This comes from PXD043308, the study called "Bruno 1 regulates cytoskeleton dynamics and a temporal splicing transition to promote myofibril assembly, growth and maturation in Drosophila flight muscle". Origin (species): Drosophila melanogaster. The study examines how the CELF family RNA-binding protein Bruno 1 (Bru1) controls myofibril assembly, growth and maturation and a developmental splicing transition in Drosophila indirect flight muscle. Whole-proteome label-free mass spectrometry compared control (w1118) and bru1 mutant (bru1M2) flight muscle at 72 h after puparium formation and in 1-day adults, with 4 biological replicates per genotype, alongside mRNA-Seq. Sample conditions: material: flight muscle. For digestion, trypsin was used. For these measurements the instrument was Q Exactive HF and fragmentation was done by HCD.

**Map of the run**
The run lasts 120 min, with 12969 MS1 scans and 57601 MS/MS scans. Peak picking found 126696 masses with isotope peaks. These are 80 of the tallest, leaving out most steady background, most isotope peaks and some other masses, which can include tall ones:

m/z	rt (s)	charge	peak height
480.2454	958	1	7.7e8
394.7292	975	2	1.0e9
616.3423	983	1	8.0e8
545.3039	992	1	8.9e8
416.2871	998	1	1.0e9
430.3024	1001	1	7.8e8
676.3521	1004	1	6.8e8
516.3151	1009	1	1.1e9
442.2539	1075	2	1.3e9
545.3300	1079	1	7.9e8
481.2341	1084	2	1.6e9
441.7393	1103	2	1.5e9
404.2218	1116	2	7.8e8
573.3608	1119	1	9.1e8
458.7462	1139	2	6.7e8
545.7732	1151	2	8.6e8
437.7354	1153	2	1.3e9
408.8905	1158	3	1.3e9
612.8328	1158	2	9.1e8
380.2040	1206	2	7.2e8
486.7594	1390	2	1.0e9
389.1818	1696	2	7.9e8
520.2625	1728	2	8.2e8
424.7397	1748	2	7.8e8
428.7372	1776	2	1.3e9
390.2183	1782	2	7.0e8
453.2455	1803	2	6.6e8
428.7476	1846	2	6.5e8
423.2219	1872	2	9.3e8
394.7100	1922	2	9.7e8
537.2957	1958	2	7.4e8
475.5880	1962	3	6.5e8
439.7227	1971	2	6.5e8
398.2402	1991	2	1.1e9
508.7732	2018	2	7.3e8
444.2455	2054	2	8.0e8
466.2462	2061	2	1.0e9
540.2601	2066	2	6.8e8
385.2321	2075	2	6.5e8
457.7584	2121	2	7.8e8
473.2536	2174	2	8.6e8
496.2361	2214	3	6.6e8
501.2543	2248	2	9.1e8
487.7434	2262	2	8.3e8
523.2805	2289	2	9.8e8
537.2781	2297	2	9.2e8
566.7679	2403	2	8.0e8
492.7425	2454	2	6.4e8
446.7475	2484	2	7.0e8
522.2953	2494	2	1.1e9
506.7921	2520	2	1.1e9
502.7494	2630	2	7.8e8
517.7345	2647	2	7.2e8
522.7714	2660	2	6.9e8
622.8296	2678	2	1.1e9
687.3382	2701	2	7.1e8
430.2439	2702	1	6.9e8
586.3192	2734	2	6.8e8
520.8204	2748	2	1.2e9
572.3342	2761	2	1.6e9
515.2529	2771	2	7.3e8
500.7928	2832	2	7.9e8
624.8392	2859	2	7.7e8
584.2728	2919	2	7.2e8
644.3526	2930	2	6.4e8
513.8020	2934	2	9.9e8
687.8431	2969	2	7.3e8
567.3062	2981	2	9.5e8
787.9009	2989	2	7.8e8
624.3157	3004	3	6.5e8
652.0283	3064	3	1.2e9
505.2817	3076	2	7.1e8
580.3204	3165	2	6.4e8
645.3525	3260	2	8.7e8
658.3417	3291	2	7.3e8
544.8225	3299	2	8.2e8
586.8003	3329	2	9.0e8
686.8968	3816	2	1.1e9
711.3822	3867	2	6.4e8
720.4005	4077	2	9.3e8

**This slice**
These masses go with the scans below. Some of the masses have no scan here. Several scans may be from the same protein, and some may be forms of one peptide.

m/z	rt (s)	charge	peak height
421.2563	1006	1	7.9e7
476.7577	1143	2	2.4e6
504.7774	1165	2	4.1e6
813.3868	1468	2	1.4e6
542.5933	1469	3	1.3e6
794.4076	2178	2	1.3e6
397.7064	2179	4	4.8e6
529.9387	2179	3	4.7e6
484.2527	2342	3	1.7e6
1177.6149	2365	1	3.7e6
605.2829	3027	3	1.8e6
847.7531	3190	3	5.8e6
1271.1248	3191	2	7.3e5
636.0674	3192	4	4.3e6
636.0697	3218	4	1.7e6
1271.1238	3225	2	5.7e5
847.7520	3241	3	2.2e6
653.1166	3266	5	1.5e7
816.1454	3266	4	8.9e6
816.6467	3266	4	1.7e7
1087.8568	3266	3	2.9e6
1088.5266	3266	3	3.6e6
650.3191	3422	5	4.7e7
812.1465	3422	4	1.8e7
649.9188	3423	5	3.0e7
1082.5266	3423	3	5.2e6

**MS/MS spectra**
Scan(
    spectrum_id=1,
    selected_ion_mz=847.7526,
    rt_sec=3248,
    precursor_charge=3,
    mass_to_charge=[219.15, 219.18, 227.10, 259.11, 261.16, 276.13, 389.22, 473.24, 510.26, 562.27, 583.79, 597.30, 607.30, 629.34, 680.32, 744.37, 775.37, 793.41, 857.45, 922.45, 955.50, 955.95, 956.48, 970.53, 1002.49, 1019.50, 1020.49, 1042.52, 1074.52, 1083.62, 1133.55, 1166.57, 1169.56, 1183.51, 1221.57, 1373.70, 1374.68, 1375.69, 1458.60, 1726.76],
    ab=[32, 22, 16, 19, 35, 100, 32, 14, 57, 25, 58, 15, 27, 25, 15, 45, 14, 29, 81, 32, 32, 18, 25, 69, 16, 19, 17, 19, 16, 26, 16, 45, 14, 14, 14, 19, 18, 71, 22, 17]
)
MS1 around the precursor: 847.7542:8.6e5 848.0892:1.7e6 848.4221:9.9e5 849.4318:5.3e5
Identified fragments:
b2-NH3	259.11
y2	261.16
b2	276.13
b3	389.22
y4	473.24
y5	629.34
y6	744.37
y7	857.45
y16 2+	955.95
y8	970.53
y17 2+	1020.49
y9	1083.62
b10	1169.56
Assignment: FQIIEHQDGTC(+57.02)ELIIDRPDNK
P(correct): 0.99
From: Stretchin-Mlck, isoform R (Strn-Mlck, A1ZA73)

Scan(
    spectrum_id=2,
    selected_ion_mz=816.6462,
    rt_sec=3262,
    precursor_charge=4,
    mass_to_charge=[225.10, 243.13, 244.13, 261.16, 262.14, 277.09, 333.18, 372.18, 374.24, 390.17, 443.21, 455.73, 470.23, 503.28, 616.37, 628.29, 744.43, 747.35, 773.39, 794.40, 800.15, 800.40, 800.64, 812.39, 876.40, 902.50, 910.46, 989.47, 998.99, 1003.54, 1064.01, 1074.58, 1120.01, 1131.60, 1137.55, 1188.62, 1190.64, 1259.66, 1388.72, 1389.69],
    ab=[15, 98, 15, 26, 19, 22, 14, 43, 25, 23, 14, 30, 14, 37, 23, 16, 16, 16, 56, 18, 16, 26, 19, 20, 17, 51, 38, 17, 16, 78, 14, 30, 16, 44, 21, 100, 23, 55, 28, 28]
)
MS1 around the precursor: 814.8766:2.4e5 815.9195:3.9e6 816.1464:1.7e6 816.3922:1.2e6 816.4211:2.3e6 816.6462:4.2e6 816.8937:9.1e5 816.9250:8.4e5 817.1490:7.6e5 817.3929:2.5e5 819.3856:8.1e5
Identified fragments:
y2-H2O	244.13
y2	262.14
b2	277.09
y3	333.18
b3	390.17
y8 2+	455.73
y4	470.23
y7	773.39
y14 2+	794.40
b7-CH4SO	812.39
b7	876.40
y8	910.46
b8	989.47
y18 2+	998.99
b19 2+	1120.01
Assignment: M(+15.99)EISHYVLFEGQSHHIAENIHGVFHADK at M+2
P(correct): 0.90
From: Stretchin-Mlck, isoform R (Strn-Mlck, A1ZA73)

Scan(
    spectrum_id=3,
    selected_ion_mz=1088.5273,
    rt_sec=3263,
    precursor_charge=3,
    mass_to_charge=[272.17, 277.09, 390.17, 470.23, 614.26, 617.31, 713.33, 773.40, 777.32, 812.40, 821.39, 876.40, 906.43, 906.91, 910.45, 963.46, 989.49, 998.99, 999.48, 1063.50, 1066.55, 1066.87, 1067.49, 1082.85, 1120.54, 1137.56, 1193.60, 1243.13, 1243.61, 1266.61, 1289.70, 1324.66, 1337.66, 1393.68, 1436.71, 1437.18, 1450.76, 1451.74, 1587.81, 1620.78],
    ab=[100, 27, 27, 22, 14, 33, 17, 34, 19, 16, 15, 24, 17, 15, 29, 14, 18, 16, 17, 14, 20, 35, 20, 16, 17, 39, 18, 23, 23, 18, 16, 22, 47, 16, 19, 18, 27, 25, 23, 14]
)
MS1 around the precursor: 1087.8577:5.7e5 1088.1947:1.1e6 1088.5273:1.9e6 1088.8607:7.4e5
Identified fragments:
b2	277.09
b3	390.17
y4	470.23
b5	614.26
y5	617.31
b6-CH4SO	713.33
y7	773.40
b6	777.32
b7-CH4SO	812.40
b7	876.40
b15 2+	906.43
y8	910.45
b8	989.49
y18 2+	998.99
y19 2+	1063.50
y10-NH3	1120.54
y10	1137.56
y21 2+	1193.60
y22 2+	1243.13
y11	1266.61
y23 2+	1324.66
y12	1337.66
y25 2+	1436.71
y13	1450.76
y14	1587.81
Assignment: M(+15.99)EISHYVLFEGQSHHIAENIHGVFHADK at M+2
P(correct): 0.99
From: Stretchin-Mlck, isoform R (Strn-Mlck, A1ZA73)

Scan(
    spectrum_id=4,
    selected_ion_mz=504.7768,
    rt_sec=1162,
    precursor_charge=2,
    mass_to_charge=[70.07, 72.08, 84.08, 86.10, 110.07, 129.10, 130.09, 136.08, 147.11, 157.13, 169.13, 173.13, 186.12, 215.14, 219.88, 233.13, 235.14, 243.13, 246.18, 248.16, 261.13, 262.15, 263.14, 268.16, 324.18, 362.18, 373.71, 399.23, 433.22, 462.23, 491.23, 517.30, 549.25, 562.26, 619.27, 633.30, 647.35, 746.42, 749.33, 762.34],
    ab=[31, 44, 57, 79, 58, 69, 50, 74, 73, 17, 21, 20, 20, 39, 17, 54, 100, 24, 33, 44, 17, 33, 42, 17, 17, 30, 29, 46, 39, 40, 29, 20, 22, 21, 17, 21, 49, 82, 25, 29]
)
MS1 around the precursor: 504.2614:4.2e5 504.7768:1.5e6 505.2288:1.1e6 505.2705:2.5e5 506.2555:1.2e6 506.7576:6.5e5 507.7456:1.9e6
Identified fragments:
Imm-V	72.08
Imm-Y	136.08
a2	235.14
y2	262.15
b2	263.14
y5 2+	324.18
y6 2+	373.71
y4	462.23
y5	647.35
y6	746.42
Assignment: YVVK(+57.02)AESR
P(correct): 0.90
From: Stretchin-Mlck, isoform R (Strn-Mlck, A1ZA73)

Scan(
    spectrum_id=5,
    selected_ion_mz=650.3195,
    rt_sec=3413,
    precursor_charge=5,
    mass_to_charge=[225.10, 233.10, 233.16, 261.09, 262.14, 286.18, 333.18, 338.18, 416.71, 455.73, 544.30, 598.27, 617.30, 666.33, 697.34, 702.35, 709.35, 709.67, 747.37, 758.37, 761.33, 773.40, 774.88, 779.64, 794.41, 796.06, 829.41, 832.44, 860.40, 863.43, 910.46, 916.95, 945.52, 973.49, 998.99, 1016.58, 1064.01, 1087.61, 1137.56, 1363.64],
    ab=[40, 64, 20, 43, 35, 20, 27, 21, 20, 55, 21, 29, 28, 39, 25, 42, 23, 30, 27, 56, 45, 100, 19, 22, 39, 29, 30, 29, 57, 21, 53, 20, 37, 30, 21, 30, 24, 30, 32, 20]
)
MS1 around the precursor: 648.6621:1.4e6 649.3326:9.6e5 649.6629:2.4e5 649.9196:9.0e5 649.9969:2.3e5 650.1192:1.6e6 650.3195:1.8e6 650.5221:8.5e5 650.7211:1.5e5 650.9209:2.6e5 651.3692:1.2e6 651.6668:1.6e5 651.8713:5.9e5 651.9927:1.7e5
Identified fragments:
int(SH)	225.10
a2	233.10
b2	261.09
y2	262.14
y3	333.18
y8 2+	455.73
b5	598.27
y5	617.30
y18 3+	666.33
y19 3+	709.35
y20 3+	758.37
b6	761.33
y7	773.40
y14 2+	794.41
y21 3+	796.06
b7	860.40
y8	910.46
b8	973.49
y18 2+	998.99
y10	1137.56
Assignment: MEISHYVLFEGQSHHIAENIHGVFHADK at M+2
P(correct): 0.95
From: Stretchin-Mlck, isoform R (Strn-Mlck, A1ZA73)

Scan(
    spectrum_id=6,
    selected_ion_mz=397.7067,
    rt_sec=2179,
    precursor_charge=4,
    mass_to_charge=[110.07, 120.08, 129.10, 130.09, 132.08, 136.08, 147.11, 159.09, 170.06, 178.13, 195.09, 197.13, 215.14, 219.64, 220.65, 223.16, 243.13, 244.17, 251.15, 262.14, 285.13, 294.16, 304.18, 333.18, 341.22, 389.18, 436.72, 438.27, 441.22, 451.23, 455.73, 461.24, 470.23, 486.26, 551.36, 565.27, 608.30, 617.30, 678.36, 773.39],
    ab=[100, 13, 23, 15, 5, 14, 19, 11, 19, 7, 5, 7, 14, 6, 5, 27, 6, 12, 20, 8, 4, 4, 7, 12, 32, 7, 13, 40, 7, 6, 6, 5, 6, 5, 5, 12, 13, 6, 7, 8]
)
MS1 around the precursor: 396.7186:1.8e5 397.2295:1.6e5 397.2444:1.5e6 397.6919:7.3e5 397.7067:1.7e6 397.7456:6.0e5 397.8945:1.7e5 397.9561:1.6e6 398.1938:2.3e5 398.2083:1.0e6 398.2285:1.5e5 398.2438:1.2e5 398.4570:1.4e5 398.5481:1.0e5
Identified fragments:
Imm-H	110.07
Imm-F	120.08
y1-H2O	129.10
y1-NH3	130.09
y1	147.11
int(HG)	195.09
a2	223.16
b2	251.15
y2	262.14
int(FH)	285.13
int(HGV)	294.16
y3	333.18
b8 2+	436.72
int(HGVF)	441.22
b4	451.23
y8 2+	455.73
y4	470.23
b9 2+	486.26
b5	565.27
y5	617.30
b6	678.36
y7	773.39
Assignment: HIAENIHGVFHADK
P(correct): 0.99
From: Stretchin-Mlck, isoform R (Strn-Mlck, A1ZA73)

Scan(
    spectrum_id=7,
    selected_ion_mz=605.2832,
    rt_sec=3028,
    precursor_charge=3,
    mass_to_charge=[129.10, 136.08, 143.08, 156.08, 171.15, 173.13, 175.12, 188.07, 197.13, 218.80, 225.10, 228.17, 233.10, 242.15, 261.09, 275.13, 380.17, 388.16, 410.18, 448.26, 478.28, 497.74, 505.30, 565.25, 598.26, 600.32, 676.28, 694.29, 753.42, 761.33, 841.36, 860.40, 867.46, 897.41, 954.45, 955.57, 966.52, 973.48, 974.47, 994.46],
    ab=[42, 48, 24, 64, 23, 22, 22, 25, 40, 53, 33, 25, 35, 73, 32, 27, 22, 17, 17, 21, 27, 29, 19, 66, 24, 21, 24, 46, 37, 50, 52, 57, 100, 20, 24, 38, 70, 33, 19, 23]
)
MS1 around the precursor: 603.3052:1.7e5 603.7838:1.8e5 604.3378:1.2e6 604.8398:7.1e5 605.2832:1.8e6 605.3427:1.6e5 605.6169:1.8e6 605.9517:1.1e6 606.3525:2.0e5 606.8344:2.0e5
Identified fragments:
Imm-Y	136.08
y1	156.08
a2	233.10
b2	261.09
y2-H2O	275.13
y3	380.17
int(SHY)	388.16
int(GQSH)	410.18
y5	565.25
b5	598.26
y6-H2O	676.28
y6	694.29
b6	761.33
y7	841.36
b7	860.40
y8	954.45
b8	973.48
Assignment: MEISHYVLFEGQSHH
P(correct): 0.99
From: Stretchin-Mlck, isoform R (Strn-Mlck, A1ZA73)

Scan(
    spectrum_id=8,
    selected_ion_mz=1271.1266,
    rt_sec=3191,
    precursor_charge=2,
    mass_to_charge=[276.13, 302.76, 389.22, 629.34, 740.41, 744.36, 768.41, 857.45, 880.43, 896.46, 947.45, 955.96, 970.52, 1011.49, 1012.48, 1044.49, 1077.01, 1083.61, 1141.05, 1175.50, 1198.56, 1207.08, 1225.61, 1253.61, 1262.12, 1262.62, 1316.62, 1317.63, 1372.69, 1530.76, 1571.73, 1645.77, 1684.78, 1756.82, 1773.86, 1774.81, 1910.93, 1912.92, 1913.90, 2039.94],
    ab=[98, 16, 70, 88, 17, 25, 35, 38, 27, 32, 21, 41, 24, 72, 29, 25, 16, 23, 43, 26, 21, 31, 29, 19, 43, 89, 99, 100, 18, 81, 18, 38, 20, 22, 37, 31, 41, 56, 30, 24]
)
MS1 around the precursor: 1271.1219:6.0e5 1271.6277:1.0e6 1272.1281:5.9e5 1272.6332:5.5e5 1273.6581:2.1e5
The same neutral mass as scan 1, at another charge. Recurring here: that scan's b2, b3, y5, y6, y7, y8, y9 and y16 2+.
Identified fragments:
b2	276.13
b3	389.22
y5	629.34
a6	740.41
y6	744.36
b6	768.41
y7	857.45
b7	896.46
y16-NH3 2+	947.45
y16 2+	955.96
y8	970.52
b8	1011.49
y18 2+	1077.01
y9	1083.61
b19 2+	1141.05
prec-H2O 2+	1262.12
prec-NH3 2+	1262.62
y11	1372.69
y13	1530.76
b13	1571.73
y14	1645.77
b14	1684.78
y15-NH3	1756.82
y15	1773.86
y16	1910.93
b16	1912.92
y17	2039.94
Assignment: FQIIEHQDGTC(+57.02)ELIIDRPDNK
P(correct): 0.99
From: Stretchin-Mlck, isoform R (Strn-Mlck, A1ZA73)

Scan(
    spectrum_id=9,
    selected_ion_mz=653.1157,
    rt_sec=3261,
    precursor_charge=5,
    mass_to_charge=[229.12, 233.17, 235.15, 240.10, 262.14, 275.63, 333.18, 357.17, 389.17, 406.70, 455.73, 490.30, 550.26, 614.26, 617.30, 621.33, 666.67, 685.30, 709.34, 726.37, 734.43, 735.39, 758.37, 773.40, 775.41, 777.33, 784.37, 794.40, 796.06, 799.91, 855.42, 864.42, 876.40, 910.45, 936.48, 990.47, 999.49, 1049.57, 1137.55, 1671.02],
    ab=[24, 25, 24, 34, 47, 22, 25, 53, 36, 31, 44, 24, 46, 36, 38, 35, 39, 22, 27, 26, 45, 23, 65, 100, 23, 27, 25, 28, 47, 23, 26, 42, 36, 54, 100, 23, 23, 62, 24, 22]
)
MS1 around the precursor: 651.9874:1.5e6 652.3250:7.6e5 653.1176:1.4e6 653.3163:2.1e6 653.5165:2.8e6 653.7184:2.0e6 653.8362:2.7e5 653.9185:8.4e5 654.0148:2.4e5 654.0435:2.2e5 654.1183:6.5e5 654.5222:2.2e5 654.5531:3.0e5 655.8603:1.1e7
Against scan 6, the neutral mass is about 1673.74 Da heavier. The peaks in common include scan 6's y2, y3, y5, y7 and y8 2+.
Identified fragments:
y2	262.14
y3	333.18
b6 2+	389.17
y8 2+	455.73
b5-CH4SO	550.26
b5	614.26
y5	617.30
y19 3+	709.34
y20 3+	758.37
y7	773.40
b6	777.33
y14 2+	794.40
y21 3+	796.06
b7	876.40
y8	910.45
y18-NH3 2+	990.47
Assignment: M(+15.99)EISHYVLFEGQSHHIAENIHGVFHADK
P(correct): 0.90
From: Stretchin-Mlck, isoform R (Strn-Mlck, A1ZA73)

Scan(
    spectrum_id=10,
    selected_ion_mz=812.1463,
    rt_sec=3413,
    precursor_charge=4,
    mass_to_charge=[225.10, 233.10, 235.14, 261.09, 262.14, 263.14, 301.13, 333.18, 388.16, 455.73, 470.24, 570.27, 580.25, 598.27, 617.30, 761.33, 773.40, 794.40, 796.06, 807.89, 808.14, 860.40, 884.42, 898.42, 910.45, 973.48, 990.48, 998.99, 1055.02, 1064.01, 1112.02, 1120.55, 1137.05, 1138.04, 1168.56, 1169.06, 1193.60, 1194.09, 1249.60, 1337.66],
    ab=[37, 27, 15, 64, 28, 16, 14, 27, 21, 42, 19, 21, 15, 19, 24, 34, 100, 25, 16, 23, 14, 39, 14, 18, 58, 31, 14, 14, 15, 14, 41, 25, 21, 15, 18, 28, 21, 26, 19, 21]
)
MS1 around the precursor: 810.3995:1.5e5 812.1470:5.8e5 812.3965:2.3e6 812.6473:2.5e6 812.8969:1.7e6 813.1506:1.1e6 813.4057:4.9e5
Compared with scan 9, the neutral mass is about 15.99 Da lighter. Shared peaks include that scan's y2, y3, y5, y7, y8, y8 2+, y14 2+ and y21 3+. Shifted by that mass: that scan's b5 to 598.27, b6 to 761.33, b7 to 860.40.
Identified fragments:
int(SH)	225.10
a2	233.10
int(YV-CO)	235.14
b2	261.09
y2	262.14
int(YV)	263.14
int(HY)	301.13
y3	333.18
int(SHY)	388.16
y8 2+	455.73
y4	470.24
a5	570.27
b5-H2O	580.25
b5	598.27
y5	617.30
b6	761.33
y7	773.40
y14 2+	794.40
y21 3+	796.06
prec-NH3 4+	807.89
prec-NH3 4+ M+1	808.14
b7	860.40
b15 2+	898.42
y8	910.45
b8	973.48
b17 2+	990.48
y18 2+	998.99
b19 2+	1112.02
b9	1120.55
y20 2+	1137.05
b20 2+	1168.56
b20 2+ M+1	1169.06
y21 2+	1193.60
b10	1249.60
y12	1337.66
Assignment: MEISHYVLFEGQSHHIAENIHGVFHADK
P(correct): 0.99
From: Stretchin-Mlck, isoform R (Strn-Mlck, A1ZA73)

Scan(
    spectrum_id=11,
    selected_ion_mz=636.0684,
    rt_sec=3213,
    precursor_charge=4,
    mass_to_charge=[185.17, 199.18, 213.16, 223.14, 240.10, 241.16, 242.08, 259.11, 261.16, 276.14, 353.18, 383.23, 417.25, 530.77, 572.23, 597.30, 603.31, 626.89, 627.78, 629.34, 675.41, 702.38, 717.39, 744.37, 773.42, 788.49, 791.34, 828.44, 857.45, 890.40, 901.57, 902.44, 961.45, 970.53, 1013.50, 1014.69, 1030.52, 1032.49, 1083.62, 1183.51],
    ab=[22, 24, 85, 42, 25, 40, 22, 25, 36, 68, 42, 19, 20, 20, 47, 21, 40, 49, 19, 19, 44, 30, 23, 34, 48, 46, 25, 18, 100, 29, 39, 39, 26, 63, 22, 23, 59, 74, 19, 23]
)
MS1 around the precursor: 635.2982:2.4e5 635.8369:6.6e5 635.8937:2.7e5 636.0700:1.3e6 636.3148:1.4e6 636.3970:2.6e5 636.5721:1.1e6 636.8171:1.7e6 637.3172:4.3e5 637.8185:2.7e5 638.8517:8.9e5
The same neutral mass as scan 8, at another charge and at about the same time. Recurring here: scan 8's b2, y5, y6, y7, y8 and y9.
Identified fragments:
b2-NH3	259.11
y2	261.16
b2	276.14
y5	629.34
y6	744.37
y7	857.45
y8	970.53
y9	1083.62
Assignment: FQIIEHQDGTC(+57.02)ELIIDRPDNK
P(correct): 0.90
From: Stretchin-Mlck, isoform R (Strn-Mlck, A1ZA73)

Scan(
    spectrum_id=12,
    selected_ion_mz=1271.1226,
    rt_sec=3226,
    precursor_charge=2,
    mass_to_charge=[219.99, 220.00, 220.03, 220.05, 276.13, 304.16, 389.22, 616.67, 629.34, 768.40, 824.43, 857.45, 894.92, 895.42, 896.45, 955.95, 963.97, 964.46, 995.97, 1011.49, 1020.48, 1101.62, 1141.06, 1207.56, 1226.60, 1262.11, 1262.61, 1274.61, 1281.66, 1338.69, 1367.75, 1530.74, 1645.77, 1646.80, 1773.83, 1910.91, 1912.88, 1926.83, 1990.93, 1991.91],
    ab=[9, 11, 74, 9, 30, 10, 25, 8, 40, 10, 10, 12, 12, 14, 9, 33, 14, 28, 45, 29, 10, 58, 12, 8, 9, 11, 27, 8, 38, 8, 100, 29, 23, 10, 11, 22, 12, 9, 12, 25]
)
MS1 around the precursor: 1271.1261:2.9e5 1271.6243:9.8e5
Same neutral mass as scan 1, at another charge and at about the same time. Recurring here: scan 1's b2, b3, y5, y7, y16 2+ and y17 2+.
Identified fragments:
b2	276.13
b3	389.22
y5	629.34
b6	768.40
y7	857.45
b7	896.45
y16 2+	955.95
b8	1011.49
y17 2+	1020.48
b19 2+	1141.06
prec-H2O 2+	1262.11
prec-NH3 2+	1262.61
y13	1530.74
y14	1645.77
y15	1773.83
y16	1910.91
b16	1912.88
Assignment: FQIIEHQDGTC(+57.02)ELIIDRPDNK
P(correct): 0.99
From: Stretchin-Mlck, isoform R (Strn-Mlck, A1ZA73)

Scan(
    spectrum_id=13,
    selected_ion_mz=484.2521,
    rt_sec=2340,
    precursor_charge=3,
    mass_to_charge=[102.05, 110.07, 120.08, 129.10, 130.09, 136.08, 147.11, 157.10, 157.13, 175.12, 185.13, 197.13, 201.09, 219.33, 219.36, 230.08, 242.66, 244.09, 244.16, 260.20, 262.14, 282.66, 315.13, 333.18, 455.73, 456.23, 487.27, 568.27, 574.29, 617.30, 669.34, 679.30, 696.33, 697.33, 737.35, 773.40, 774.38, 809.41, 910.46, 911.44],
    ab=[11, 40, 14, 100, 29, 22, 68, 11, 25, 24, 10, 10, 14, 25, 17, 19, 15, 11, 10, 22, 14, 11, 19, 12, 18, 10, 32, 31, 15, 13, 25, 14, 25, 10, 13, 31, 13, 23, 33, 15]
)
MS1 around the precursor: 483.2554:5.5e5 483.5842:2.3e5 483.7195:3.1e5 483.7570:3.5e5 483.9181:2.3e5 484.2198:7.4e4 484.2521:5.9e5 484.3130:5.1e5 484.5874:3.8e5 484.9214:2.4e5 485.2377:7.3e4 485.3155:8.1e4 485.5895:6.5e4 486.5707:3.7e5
Against scan 6, this peptide measures about 137.06 Da lighter. Recurring here: scan 6's y1, y2, y3, y5, y7 and y8 2+.
Identified fragments:
Imm-E	102.05
Imm-H	110.07
Imm-F	120.08
y1-H2O	129.10
y1-NH3	130.09
y1	147.11
a2	157.13
b2	185.13
y2	262.14
int(AEN)	315.13
y3	333.18
y8 2+	455.73
y5	617.30
y12 2+	669.34
y7	773.40
y8	910.46
Assignment: IAENIHGVFHADK
P(correct): 0.99
From: Stretchin-Mlck, isoform R (Strn-Mlck, A1ZA73)

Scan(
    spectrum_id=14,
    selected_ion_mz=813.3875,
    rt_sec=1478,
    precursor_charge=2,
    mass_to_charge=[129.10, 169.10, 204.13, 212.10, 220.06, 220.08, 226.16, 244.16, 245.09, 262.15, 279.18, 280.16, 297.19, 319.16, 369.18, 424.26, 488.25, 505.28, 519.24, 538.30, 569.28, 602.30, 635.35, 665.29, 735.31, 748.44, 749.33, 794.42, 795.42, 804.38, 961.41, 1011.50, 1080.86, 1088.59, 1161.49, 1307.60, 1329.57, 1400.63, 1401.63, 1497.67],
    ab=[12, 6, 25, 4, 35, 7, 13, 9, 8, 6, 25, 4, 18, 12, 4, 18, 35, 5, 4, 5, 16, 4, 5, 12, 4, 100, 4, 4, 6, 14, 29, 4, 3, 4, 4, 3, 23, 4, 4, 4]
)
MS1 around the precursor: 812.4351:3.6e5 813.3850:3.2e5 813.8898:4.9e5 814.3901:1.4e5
Identified fragments:
y1-H2O	129.10
y2	204.13
b2	226.16
b3-H2O	279.18
b3-NH3	280.16
b3	297.19
y3	319.16
int(PAAE)	369.18
y5	519.24
y13 2+	665.29
y7	735.31
prec-H2O 2+	804.38
y9	961.41
y11	1161.49
b13	1307.60
y13	1329.57
y14	1400.63
y14 M+1	1401.63
y15	1497.67
Assignment: KPAPAAEPESEAEDGK
P(correct): 0.99
From: Stretchin-Mlck, isoform R (Strn-Mlck, A1ZA73)

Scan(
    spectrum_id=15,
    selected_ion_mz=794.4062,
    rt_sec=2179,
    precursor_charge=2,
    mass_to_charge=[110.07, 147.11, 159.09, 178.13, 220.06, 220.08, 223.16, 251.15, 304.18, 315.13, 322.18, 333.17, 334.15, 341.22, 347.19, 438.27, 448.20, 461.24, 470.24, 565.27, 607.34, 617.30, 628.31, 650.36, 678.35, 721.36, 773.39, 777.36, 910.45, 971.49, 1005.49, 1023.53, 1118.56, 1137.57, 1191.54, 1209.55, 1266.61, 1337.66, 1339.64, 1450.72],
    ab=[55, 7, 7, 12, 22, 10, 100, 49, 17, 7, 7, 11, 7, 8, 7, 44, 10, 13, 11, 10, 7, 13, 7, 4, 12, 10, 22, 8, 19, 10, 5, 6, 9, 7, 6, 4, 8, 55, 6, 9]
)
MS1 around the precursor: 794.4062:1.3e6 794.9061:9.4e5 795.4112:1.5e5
Same neutral mass as scan 6, at another charge and at about the same time. Recurring here: that scan's b2, b5, b6, y1, y3, y4, y5 and y7.
Identified fragments:
Imm-H	110.07
y1	147.11
a2	223.16
b2	251.15
b3-H2O	304.18
int(AEN)	315.13
b3	322.18
y3	333.17
y4	470.24
b5	565.27
y5	617.30
b11 2+	628.31
a6	650.36
b6	678.35
b13 2+	721.36
y7	773.39
y8	910.45
b9	971.49
y9	1023.53
b10	1118.56
y10	1137.57
y11	1266.61
y12	1337.66
y13	1450.72
Assignment: HIAENIHGVFHADK
P(correct): 0.99
From: Stretchin-Mlck, isoform R (Strn-Mlck, A1ZA73)

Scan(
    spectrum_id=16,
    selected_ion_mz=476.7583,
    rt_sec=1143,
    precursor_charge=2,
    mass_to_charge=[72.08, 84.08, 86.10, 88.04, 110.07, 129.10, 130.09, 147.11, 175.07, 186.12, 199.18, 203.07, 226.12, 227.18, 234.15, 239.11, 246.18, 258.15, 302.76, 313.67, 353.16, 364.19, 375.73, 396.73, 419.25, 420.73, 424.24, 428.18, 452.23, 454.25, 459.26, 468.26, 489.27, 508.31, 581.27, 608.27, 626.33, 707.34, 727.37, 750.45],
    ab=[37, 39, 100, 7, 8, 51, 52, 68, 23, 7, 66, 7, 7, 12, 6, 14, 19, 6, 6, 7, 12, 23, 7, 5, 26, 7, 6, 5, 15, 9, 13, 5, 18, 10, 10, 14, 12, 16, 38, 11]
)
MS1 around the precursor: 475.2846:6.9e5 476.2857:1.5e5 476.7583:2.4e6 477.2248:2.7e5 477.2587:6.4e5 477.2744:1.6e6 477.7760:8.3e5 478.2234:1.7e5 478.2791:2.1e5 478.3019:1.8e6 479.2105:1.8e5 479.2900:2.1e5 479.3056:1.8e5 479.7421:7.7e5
Identified fragments:
Imm-V	72.08
Imm-K-NH3	84.08
a1	88.04
y1-H2O	129.10
y1-NH3	130.09
y1	147.11
a2	175.07
b2	203.07
y2	246.18
y6 2+	375.73
y7 2+	419.25
b4-NH3	428.18
y4	508.31
b5	608.27
b6	707.34
y6	750.45
Assignment: DSGK(+57.02)YVVK
P(correct): 0.75
From: Stretchin-Mlck, isoform R (Strn-Mlck, A1ZA73), if the peptide is right

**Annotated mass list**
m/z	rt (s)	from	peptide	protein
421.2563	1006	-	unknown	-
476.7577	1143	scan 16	DSGK(+57.02)YVVK (uncertain)	Strn-Mlck, if the peptide is right
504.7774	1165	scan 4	YVVK(+57.02)AESR	Strn-Mlck
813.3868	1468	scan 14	KPAPAAEPESEAEDGK	Strn-Mlck
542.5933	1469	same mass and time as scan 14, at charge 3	KPAPAAEPESEAEDGK	Strn-Mlck
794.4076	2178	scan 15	HIAENIHGVFHADK	Strn-Mlck
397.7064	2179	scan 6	HIAENIHGVFHADK	Strn-Mlck
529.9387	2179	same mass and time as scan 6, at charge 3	HIAENIHGVFHADK	Strn-Mlck
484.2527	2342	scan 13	IAENIHGVFHADK	Strn-Mlck
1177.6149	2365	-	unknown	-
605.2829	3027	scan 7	MEISHYVLFEGQSHH	Strn-Mlck
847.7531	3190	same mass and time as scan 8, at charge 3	FQIIEHQDGTC(+57.02)ELIIDRPDNK	Strn-Mlck
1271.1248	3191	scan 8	FQIIEHQDGTC(+57.02)ELIIDRPDNK	Strn-Mlck
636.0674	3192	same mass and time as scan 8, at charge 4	FQIIEHQDGTC(+57.02)ELIIDRPDNK	Strn-Mlck
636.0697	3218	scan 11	FQIIEHQDGTC(+57.02)ELIIDRPDNK	Strn-Mlck
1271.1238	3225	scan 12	FQIIEHQDGTC(+57.02)ELIIDRPDNK	Strn-Mlck
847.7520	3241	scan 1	FQIIEHQDGTC(+57.02)ELIIDRPDNK	Strn-Mlck
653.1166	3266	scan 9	M(+15.99)EISHYVLFEGQSHHIAENIHGVFHADK	Strn-Mlck
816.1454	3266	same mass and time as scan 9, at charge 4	M(+15.99)EISHYVLFEGQSHHIAENIHGVFHADK	Strn-Mlck
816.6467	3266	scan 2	M(+15.99)EISHYVLFEGQSHHIAENIHGVFHADK at M+2	Strn-Mlck
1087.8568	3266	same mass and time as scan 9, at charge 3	M(+15.99)EISHYVLFEGQSHHIAENIHGVFHADK	Strn-Mlck
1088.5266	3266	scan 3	M(+15.99)EISHYVLFEGQSHHIAENIHGVFHADK at M+2	Strn-Mlck
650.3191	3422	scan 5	MEISHYVLFEGQSHHIAENIHGVFHADK at M+2	Strn-Mlck
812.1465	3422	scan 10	MEISHYVLFEGQSHHIAENIHGVFHADK	Strn-Mlck
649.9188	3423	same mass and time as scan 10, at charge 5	MEISHYVLFEGQSHHIAENIHGVFHADK	Strn-Mlck
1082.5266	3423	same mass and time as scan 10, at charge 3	MEISHYVLFEGQSHHIAENIHGVFHADK	Strn-Mlck

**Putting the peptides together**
- Scans 1, 2, 3, 4, 5, 6, 7, 8, 9, 10, 11, 12, 13, 14 and 15: 7 peptides of Stretchin-Mlck, isoform R (Strn-Mlck, A1ZA73). These scans cover residues 1114-1134, 1139-1146, 1150-1177 and 1192-1207 of its 1918 residues. Scan 16 may belong here too.